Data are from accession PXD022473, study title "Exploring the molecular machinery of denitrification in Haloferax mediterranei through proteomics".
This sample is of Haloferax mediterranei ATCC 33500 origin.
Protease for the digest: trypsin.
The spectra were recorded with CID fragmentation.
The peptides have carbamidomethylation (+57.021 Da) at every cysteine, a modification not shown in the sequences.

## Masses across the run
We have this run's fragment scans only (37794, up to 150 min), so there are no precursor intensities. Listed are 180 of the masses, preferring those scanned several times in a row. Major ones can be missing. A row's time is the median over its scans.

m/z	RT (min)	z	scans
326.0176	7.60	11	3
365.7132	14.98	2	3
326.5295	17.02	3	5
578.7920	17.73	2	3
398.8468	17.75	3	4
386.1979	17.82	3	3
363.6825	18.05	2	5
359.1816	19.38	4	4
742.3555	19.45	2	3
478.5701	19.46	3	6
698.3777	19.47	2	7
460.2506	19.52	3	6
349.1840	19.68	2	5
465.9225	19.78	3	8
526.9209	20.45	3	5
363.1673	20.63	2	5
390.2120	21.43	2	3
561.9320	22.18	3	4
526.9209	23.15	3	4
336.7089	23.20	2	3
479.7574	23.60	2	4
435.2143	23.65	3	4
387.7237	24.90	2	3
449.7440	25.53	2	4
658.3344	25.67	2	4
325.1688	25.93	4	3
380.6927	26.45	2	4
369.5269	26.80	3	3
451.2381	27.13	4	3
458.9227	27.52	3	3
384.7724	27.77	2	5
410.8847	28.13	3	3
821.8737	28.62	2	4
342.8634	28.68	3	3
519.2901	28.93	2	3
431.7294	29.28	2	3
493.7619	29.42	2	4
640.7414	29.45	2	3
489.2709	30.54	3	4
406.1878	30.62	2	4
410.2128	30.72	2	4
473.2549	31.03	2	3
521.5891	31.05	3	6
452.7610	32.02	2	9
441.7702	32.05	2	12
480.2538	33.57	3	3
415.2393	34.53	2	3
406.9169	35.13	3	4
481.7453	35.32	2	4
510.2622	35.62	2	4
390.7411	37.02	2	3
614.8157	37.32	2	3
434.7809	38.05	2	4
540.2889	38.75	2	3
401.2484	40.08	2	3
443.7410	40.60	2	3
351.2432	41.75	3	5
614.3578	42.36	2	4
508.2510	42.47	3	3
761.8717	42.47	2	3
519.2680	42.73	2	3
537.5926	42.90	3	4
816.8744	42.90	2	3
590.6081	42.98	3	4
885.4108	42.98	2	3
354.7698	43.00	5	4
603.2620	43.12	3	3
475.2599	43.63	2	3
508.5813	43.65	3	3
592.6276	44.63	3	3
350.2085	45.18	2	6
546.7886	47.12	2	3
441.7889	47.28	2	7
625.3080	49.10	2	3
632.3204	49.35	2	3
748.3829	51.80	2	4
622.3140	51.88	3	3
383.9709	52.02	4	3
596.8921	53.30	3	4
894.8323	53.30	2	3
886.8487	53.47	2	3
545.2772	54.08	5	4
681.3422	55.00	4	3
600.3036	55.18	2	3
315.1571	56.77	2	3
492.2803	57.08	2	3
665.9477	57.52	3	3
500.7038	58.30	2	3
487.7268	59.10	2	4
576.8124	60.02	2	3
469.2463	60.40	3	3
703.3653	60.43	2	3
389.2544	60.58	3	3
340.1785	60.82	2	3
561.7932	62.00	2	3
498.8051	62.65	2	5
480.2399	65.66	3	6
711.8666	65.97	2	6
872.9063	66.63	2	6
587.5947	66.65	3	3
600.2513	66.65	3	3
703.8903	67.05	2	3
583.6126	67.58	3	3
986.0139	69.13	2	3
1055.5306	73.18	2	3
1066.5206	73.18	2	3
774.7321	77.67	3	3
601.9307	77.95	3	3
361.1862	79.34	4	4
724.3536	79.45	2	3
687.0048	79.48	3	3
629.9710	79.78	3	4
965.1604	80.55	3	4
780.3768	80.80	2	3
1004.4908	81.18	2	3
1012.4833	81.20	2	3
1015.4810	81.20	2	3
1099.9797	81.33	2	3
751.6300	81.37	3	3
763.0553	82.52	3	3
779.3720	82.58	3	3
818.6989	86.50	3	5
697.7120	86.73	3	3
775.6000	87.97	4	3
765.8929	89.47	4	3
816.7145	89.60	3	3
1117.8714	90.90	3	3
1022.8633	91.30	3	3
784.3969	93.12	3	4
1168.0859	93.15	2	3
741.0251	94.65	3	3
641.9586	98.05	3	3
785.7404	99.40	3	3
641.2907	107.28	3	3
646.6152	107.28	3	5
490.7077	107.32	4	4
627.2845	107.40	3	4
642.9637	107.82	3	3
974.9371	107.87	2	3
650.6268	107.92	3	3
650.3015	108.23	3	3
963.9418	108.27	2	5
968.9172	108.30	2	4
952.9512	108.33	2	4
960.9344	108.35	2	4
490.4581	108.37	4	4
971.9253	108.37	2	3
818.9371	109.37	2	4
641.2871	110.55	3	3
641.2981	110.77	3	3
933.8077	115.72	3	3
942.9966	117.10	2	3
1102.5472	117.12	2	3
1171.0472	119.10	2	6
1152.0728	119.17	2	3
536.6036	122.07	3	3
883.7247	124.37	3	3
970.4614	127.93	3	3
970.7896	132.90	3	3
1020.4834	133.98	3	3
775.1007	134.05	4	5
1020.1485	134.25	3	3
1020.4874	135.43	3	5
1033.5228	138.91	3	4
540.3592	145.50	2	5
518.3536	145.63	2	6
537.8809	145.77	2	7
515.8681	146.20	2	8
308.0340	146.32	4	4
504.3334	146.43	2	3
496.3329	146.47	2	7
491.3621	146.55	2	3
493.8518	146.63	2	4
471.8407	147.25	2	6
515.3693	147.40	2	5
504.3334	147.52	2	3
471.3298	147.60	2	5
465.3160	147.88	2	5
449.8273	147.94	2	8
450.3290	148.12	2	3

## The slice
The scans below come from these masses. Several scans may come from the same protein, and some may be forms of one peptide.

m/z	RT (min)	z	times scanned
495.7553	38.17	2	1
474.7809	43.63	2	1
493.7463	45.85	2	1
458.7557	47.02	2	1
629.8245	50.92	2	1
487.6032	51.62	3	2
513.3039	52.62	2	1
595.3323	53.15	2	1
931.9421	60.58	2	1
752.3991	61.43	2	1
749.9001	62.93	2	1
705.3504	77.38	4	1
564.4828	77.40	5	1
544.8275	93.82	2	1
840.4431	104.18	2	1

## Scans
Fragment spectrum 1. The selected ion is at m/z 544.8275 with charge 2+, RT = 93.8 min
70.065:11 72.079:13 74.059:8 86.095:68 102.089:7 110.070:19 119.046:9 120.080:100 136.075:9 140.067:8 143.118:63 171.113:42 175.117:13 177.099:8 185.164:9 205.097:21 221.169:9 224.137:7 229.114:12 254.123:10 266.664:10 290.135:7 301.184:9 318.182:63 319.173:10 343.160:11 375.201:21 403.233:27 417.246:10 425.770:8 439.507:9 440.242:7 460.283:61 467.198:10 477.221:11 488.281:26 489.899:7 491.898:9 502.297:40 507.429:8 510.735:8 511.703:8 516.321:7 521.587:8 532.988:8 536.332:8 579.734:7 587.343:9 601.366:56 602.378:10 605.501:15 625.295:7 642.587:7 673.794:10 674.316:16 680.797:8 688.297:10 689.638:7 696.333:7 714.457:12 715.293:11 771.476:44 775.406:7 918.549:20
Sequence: GLFGLVVLDR (0.99)
Protein: Peptide chain release factor subunit 1 (erf1, I3R1D6)
Peak labels: 120.080 -> immonium F, 86.095 -> immonium L/I, 143.118 -> a2+, 318.182 -> b3+, 601.366 -> y5+, 771.476 -> y7+, 171.113 -> b2+, 502.297 -> y4+, 403.233 -> y3+, 488.281 -> b5+, 375.201 -> b4+, 205.097 -> int(FG), 918.549 -> y8+, 175.117 -> y1+, 72.079 -> immonium V, 714.457 -> y6+, 301.184 -> y5++, 516.321 -> y9++

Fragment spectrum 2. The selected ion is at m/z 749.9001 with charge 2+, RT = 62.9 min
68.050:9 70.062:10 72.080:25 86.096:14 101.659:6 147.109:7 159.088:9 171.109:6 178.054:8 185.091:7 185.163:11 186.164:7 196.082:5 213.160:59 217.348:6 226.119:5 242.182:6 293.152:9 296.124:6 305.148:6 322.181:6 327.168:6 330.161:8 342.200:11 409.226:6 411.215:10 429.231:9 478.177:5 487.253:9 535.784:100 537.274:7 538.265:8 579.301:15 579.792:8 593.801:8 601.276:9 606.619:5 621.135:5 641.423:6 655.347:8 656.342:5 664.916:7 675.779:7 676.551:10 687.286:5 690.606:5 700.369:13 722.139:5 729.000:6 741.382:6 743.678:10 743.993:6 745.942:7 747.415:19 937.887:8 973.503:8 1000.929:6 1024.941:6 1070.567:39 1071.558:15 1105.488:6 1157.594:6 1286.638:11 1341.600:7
Sequence: VLESPPEPIQSFR (0.99)
Protein: Peptide chain release factor subunit 1 (erf1, I3R1D6)
Peak labels: 535.784 -> y9++, 213.160 -> b2+, 1070.567 -> y9+, 72.080 -> immonium V, 747.415 -> y6+, 579.301 -> y10++, 86.096 -> immonium L/I, 700.369 -> y12++, 185.163 -> a2+, 1286.638 -> y11+, 342.200 -> b3+, 487.253 -> y8++, 429.231 -> b4+, 973.503 -> y8+, 185.091 -> int(SP), 537.274 -> y4+, 409.226 -> y3+, 741.382 -> p-NH3++, 1157.594 -> y10+

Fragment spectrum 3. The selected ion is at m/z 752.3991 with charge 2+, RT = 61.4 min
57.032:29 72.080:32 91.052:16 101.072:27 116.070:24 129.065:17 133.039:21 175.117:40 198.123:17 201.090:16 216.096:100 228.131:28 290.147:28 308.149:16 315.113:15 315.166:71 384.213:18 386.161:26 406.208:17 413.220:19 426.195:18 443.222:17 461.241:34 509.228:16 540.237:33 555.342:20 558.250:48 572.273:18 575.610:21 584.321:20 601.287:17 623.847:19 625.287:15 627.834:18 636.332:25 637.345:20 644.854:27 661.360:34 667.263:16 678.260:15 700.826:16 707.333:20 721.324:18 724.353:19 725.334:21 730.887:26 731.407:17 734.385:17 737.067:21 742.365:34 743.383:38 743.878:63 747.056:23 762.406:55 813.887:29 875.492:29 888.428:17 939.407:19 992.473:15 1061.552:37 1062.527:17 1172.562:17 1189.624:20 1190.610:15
Sequence: TNVQDALTSIK(carb)DR (0.90)
Protein: Peptide chain release factor subunit 1 (erf1, I3R1D6)
Peak labels: 216.096 -> b2+, 315.166 -> b3+, 743.878 -> p-NH3++, 762.406 -> y6+, 558.250 -> b5+, 175.117 -> y1+, 743.383 -> p-H2O++, 1061.552 -> y9+, 742.365 -> b7+, 461.241 -> y3+, 661.360 -> y5+, 540.237 -> b5-H2O+, 72.080 -> immonium V, 875.492 -> y7+, 228.131 -> int(VQ), 290.147 -> y2+, 101.072 -> immonium Q, 644.854 -> y11++, 636.332 -> y11-NH3++, 725.334 -> b7-NH3+, 1189.624 -> y10+, 724.353 -> b7-H2O+, 426.195 -> b4-NH3+, 443.222 -> b4+, 1172.562 -> y10-NH3+

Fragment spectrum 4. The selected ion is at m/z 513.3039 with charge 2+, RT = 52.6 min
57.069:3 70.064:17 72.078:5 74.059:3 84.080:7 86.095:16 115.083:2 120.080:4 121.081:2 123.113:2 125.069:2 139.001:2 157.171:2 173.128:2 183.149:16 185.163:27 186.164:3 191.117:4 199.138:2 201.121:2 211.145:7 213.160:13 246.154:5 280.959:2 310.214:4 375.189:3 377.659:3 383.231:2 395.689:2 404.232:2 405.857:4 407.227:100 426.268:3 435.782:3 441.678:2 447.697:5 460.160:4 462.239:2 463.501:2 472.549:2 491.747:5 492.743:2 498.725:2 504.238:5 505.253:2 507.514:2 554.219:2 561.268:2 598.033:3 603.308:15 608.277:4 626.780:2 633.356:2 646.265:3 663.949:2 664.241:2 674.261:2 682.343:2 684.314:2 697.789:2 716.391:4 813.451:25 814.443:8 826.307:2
Sequence: LVPLVEEAR (0.99)
Protein: carbonic anhydrase (cynT, I3R357)
Peak labels: 407.227 -> y7++, 185.163 -> a2+, 813.451 -> y7+, 70.064 -> immonium P, 183.149 -> int(PL-CO), 86.095 -> immonium L/I, 603.308 -> y5+, 213.160 -> b2+, 211.145 -> int(PL), 72.078 -> immonium V, 246.154 -> y2+, 504.238 -> y4+, 716.391 -> y6+, 310.214 -> b3+

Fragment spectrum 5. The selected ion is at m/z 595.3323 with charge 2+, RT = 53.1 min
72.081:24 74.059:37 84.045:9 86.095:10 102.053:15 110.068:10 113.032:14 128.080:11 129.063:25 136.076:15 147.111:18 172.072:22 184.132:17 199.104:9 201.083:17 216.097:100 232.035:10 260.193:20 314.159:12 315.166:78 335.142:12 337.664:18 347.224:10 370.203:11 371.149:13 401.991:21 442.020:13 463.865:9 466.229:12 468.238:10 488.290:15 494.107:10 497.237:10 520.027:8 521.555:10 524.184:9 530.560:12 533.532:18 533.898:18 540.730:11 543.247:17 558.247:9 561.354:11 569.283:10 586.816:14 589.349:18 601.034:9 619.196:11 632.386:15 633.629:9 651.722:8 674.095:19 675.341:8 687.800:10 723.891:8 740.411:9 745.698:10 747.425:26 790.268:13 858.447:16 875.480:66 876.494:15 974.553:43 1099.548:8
Against scan 3, the neutral mass is about 314.13 Da lighter. Recurring here: that scan's b2+, b3+ and b5+. Shifted by that mass: that scan's y3+ to 147.111 (y1+ here), y5+ to 347.224 (y3+ here), y7+ to 561.354 (y5+ here), y9+ to 747.425 (y7+ here), y10+ to 875.480 (y8+ here).
Sequence: TNVQDALTSIK (0.90)
Protein: Peptide chain release factor subunit 1 (erf1, I3R1D6)
Peak labels: 216.097 -> b2+, 315.166 -> b3+, 875.480 -> y8+, 974.553 -> y9+, 74.059 -> a1+, 747.425 -> y7+, 72.081 -> immonium V, 260.193 -> y2+, 147.111 -> y1+, 858.447 -> y8-NH3+, 632.386 -> y6+, 586.816 -> p-NH3++, 561.354 -> y5+, 347.224 -> y3+, 86.095 -> immonium L/I, 84.045 -> immonium Q-NH3, 558.247 -> b5+

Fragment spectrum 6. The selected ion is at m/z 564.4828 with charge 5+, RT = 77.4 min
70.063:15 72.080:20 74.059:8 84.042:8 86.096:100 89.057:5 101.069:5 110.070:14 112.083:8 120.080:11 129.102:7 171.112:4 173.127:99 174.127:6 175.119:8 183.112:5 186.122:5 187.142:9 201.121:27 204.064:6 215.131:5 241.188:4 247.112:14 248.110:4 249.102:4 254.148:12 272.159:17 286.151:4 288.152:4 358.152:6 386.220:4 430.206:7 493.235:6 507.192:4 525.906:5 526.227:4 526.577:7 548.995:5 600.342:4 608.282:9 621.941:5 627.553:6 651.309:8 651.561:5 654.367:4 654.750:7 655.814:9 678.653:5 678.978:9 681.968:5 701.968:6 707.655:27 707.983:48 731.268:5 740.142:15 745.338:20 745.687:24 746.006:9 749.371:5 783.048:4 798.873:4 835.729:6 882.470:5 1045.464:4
Sequence: TVLGTLLSGNEHHVDSLADDHFEGVR (0.90)
Protein: carbonic anhydrase (cynT, I3R357)
Peak labels: 86.096 -> immonium L/I, 173.127 -> a2+, 707.655 -> y19+++, 201.121 -> b2+, 745.338 -> y20+++, 72.080 -> immonium V, 272.159 -> int(LGT), 110.070 -> immonium H, 254.148 -> int(LGT-H2O), 120.080 -> immonium F, 175.119 -> y1+, 74.059 -> a1+, 430.206 -> y7++, 835.729 -> y23+++, 678.653 -> y18+++, 183.112 -> b2-H2O+, 798.873 -> y14++, 171.112 -> int(LG), 1045.464 -> y9+, 783.048 -> y21+++

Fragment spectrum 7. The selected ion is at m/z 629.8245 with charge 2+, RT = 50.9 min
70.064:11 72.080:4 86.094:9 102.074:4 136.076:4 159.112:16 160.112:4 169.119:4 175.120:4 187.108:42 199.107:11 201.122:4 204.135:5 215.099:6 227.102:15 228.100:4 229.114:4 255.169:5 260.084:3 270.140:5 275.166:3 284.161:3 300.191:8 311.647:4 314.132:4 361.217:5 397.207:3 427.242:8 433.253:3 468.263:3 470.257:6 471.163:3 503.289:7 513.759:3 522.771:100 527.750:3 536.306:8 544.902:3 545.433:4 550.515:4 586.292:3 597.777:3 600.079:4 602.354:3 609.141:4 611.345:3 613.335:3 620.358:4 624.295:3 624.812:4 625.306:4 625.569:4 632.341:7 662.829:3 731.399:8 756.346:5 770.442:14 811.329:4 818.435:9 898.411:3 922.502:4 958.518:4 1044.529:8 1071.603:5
Sequence: DVPESVEAAVSR (0.90)
Protein: carbonic anhydrase (cynT, I3R357)
Peak labels: 522.771 -> y10++, 187.108 -> a2+, 227.102 -> int(PE), 199.107 -> int(PE-CO), 70.064 -> immonium P, 818.435 -> y8+, 1044.529 -> y10+, 731.399 -> y7+, 503.289 -> y5+, 632.341 -> y6+, 215.099 -> b2+, 756.346 -> b7+, 361.217 -> y3+, 72.080 -> immonium V, 314.132 -> int(PES), 175.120 -> y1+, 513.759 -> y10-H2O++, 284.161 -> a3+, 898.411 -> b9+

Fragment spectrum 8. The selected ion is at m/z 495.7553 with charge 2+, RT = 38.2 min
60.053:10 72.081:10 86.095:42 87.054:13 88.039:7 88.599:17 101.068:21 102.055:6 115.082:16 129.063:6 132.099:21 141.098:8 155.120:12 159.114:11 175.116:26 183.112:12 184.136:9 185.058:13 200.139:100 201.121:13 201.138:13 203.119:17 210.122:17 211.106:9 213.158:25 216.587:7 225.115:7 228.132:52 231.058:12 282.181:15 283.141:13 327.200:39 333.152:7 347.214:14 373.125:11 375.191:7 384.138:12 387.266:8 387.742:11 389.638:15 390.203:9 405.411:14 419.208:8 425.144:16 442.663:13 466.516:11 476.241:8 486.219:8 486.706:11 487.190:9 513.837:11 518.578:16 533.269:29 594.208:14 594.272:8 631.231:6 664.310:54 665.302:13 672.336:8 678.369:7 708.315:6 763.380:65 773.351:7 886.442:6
Sequence: NLVMGSVDR (0.99)
Protein: Peptide chain release factor subunit 1 (erf1, I3R1D6)
Peak labels: 200.139 -> a2+, 763.380 -> y7+, 664.310 -> y6+, 228.132 -> b2+, 86.095 -> immonium L/I, 327.200 -> b3+, 533.269 -> y5+, 175.116 -> y1+, 213.158 -> int(LV), 210.122 -> b2-H2O+, 87.054 -> a1+, 72.081 -> immonium V, 211.106 -> b2-NH3+, 476.241 -> y4+, 88.039 -> immonium D

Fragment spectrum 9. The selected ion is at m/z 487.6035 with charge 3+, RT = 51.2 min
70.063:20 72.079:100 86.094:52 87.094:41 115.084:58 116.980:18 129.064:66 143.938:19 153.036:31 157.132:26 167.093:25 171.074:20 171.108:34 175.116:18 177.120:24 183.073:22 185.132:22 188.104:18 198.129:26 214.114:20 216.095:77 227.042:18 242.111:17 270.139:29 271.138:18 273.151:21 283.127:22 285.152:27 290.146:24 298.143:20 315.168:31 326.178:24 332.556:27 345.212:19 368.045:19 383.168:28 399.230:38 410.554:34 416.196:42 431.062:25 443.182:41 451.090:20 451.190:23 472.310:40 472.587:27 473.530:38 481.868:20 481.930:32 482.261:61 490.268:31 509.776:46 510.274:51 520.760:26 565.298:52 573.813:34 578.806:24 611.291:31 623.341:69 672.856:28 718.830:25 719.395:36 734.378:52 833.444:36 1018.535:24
Against scan 3, this peptide measures about 42.99 Da lighter. The peaks in common include scan 3's b2+, b3+, y1+ and y2+. Moved by the same mass, divided by the ion's charge: scan 3's y6+ to 719.395, y9+ to 1018.535, y11++ to 623.341.
Sequence: TNVQDALTSIKDR (0.90)
Protein: Peptide chain release factor subunit 1 (erf1, I3R1D6)
Peak labels: 72.079 -> immonium V, 216.095 -> b2+, 623.341 -> y11++, 86.094 -> immonium L/I, 565.298 -> y10-NH3++, 510.274 -> y9++ isotope, 509.776 -> y9++, 719.395 -> y6+, 573.813 -> y10++, 611.291 -> b6-H2O+, 315.168 -> b3+, 1018.535 -> y9+, 290.146 -> y2+, 298.143 -> b3-NH3+, 175.116 -> y1+, 188.104 -> a2+

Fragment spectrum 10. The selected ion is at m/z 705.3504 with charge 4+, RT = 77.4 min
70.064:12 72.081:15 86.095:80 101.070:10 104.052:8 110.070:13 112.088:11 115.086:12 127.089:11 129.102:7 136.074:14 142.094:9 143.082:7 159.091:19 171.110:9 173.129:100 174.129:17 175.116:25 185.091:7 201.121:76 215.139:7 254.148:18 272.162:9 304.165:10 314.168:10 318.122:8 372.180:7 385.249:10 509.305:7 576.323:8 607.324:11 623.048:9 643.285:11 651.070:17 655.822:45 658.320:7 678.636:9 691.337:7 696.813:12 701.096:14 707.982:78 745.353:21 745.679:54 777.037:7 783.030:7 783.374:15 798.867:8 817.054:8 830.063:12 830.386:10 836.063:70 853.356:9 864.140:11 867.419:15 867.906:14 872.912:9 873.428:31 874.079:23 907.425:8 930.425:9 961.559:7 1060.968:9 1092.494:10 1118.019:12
The same neutral mass as scan 6, in a different charge state and at about the same time. Shared peaks include scan 6's b2+, y1+, y14++, y20+++ and y21+++.
Sequence: TVLGTLLSGNEHHVDSLADDHFEGVR (0.90)
Protein: carbonic anhydrase (cynT, I3R357)
Peak labels: 173.129 -> a2+, 86.095 -> immonium L/I, 201.121 -> b2+, 873.428 -> y24+++, 175.116 -> y1+, 745.353 -> y20+++, 254.148 -> int(LGT-H2O), 72.081 -> immonium V, 867.419 -> y15++, 701.096 -> p-NH3++++, 110.070 -> immonium H, 830.063 -> b23+++, 112.088 -> immonium R-NH3, 607.324 -> y5+, 304.165 -> y5++, 272.162 -> int(LGT), 1060.968 -> y19++, 678.636 -> y18+++, 798.867 -> y14++, 783.030 -> y21+++

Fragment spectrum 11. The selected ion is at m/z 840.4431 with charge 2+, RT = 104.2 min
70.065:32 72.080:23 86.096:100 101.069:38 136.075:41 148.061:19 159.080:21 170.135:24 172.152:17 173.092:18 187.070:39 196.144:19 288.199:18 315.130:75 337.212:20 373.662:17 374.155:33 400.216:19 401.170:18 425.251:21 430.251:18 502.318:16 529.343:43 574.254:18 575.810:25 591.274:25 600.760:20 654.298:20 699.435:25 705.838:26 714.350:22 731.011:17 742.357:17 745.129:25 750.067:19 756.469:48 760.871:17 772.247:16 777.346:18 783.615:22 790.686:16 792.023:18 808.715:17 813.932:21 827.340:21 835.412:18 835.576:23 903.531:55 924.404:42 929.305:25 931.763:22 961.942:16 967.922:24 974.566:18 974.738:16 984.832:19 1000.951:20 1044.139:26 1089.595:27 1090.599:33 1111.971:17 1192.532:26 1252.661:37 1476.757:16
Sequence: GEQLYDAFGGIAGILR (0.99)
Protein: Peptide chain release factor subunit 1 (erf1, I3R1D6)
Peak labels: 86.096 -> immonium L/I, 315.130 -> b3+, 903.531 -> y9+, 756.469 -> y8+, 529.343 -> y5+, 924.404 -> b8+, 136.075 -> immonium Y, 187.070 -> b2+, 1252.661 -> y12+, 1090.599 -> y11+ isotope, 1089.595 -> y11+, 591.274 -> b5+, 574.254 -> b5-NH3+, 288.199 -> y2+, 974.566 -> y10+, 777.346 -> b7+, 1476.757 -> y14-NH3+

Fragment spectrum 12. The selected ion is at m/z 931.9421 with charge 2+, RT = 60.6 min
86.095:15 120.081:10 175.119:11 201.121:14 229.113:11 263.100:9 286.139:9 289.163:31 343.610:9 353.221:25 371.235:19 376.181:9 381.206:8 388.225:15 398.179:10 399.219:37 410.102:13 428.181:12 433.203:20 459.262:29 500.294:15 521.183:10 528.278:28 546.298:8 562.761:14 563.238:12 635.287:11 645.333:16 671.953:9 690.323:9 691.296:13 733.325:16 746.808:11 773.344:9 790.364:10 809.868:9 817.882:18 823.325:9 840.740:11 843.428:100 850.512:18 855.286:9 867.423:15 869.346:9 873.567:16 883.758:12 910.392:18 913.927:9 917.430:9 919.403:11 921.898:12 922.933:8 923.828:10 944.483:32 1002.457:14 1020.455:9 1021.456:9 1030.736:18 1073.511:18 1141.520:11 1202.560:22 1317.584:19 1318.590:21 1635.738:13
Sequence: EVGLFDEETPTGEAVNR (0.99)
Protein: carbonic anhydrase (cynT, I3R357)
Peak labels: 843.428 -> y8+, 399.219 -> b4+, 944.483 -> y9+, 289.163 -> y2+, 459.262 -> y4+, 528.278 -> b5-H2O+, 1202.560 -> y11+, 1318.590 -> y12+ isotope, 1317.584 -> y12+, 817.882 -> y15++, 1073.511 -> y10+, 645.333 -> y6+, 388.225 -> y3+, 867.423 -> y16++, 86.095 -> immonium L/I, 1002.457 -> b9-H2O+, 201.121 -> a2+, 175.119 -> y1+, 919.403 -> b8+, 790.364 -> b7+, 120.081 -> immonium F, 521.183 -> int(FDEE), 1021.456 -> b9+ isotope, 1020.455 -> b9+, 286.139 -> b3+, 263.100 -> int(FD), 546.298 -> b5+, 381.206 -> b4-H2O+, 922.933 -> p-H2O++

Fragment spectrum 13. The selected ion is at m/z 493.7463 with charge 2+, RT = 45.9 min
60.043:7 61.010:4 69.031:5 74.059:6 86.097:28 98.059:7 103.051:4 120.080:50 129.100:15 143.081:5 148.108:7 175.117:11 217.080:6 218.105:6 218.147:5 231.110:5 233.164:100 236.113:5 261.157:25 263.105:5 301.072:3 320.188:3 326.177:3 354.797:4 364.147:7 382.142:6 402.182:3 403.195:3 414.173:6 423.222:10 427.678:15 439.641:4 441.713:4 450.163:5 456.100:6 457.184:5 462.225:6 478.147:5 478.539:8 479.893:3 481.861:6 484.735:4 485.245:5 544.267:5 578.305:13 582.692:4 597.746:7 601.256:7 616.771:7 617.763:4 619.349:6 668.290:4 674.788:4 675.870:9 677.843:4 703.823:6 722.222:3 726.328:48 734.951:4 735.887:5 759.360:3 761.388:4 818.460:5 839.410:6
Sequence: FISTDFEK (0.80); else anything else (0.20)
Protein: Peptide chain release factor subunit 1 (erf1, I3R1D6), if the peptide is right
Peak labels: 233.164 -> a2+, 120.080 -> immonium F, 726.328 -> y6+, 86.097 -> immonium L/I, 261.157 -> b2+, 423.222 -> y3+, 839.410 -> y7+, 217.080 -> int(TD), 74.059 -> immonium T, 484.735 -> p-H2O++

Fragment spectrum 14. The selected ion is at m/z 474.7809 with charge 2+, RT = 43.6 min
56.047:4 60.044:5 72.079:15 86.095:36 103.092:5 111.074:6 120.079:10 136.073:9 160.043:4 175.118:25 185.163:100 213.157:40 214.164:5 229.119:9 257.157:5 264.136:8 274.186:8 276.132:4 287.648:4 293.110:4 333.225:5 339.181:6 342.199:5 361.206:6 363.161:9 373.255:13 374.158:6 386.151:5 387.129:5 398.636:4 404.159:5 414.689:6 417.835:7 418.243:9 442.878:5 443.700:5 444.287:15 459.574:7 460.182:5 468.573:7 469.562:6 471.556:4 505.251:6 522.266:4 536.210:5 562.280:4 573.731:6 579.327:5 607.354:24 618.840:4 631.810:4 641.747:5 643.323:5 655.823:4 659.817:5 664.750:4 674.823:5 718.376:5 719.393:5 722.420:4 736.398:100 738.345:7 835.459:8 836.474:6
Sequence: LVEYAVVR (0.99)
Protein: carbonic anhydrase (cynT, I3R357)
Peak labels: 185.163 -> a2+, 736.398 -> y6+, 213.157 -> b2+, 86.095 -> immonium L/I, 175.118 -> y1+, 607.354 -> y5+, 444.287 -> y4+, 72.079 -> immonium V, 373.255 -> y3+, 418.243 -> y7++, 229.119 -> int(VE), 136.073 -> immonium Y, 274.186 -> y2+, 835.459 -> y7+, 257.157 -> y2-NH3+, 342.199 -> b3+, 718.376 -> y6-H2O+, 293.110 -> int(EY)

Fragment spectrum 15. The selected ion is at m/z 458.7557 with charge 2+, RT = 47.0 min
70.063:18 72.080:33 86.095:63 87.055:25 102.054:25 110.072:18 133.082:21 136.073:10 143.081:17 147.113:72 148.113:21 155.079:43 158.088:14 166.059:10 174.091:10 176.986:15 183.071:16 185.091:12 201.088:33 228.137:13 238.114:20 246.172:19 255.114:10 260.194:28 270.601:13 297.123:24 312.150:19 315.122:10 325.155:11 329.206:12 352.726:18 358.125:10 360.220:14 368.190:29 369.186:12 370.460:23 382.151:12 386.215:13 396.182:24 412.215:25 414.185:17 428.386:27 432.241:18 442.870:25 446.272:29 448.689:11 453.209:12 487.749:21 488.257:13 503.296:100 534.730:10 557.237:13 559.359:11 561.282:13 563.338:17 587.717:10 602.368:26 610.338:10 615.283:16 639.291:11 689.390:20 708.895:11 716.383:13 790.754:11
Sequence: EANVGWLK (0.90)
Protein: Peptide chain release factor subunit 1 (erf1, I3R1D6)
Peak labels: 503.296 -> y4+, 147.113 -> y1+, 86.095 -> immonium L/I, 72.080 -> immonium V, 201.088 -> b2+, 446.272 -> y3+, 260.194 -> y2+, 602.368 -> y5+, 87.055 -> immonium N, 102.054 -> a1+, 297.123 -> b3-H2O+, 396.182 -> b4-H2O+, 453.209 -> b5-H2O+, 639.291 -> b6-H2O+

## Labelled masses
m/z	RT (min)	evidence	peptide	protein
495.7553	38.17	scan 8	NLVMGSVDR	erf1
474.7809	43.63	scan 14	LVEYAVVR	cynT
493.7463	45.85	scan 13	FISTDFEK (uncertain)	erf1, if the peptide is right
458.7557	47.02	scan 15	EANVGWLK	erf1
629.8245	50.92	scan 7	DVPESVEAAVSR	cynT
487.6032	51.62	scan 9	TNVQDALTSIKDR	erf1
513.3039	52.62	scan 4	LVPLVEEAR	cynT
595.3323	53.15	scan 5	TNVQDALTSIK	erf1
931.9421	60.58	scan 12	EVGLFDEETPTGEAVNR	cynT
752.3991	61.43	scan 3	TNVQDALTSIK(carb)DR	erf1
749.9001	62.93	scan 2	VLESPPEPIQSFR	erf1
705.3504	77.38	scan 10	TVLGTLLSGNEHHVDSLADDHFEGVR	cynT
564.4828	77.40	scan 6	TVLGTLLSGNEHHVDSLADDHFEGVR	cynT
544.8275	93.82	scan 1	GLFGLVVLDR	erf1
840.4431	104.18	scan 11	GEQLYDAFGGIAGILR	erf1

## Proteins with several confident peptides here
- Scans 1, 2, 3, 5, 8, 9, 11 and 15: 7 peptides of Peptide chain release factor subunit 1 (erf1, I3R1D6). These scans cover residues 69-81, 114-126, 146-155, 157-164, 311-319 and 394-409 of its 414 residues. Scan 13 may belong here too.
- Scans 4, 6, 7, 10, 12 and 14: 5 peptides of carbonic anhydrase (cynT, I3R357). These scans cover residues 4-29 and 121-166 of its 231 residues.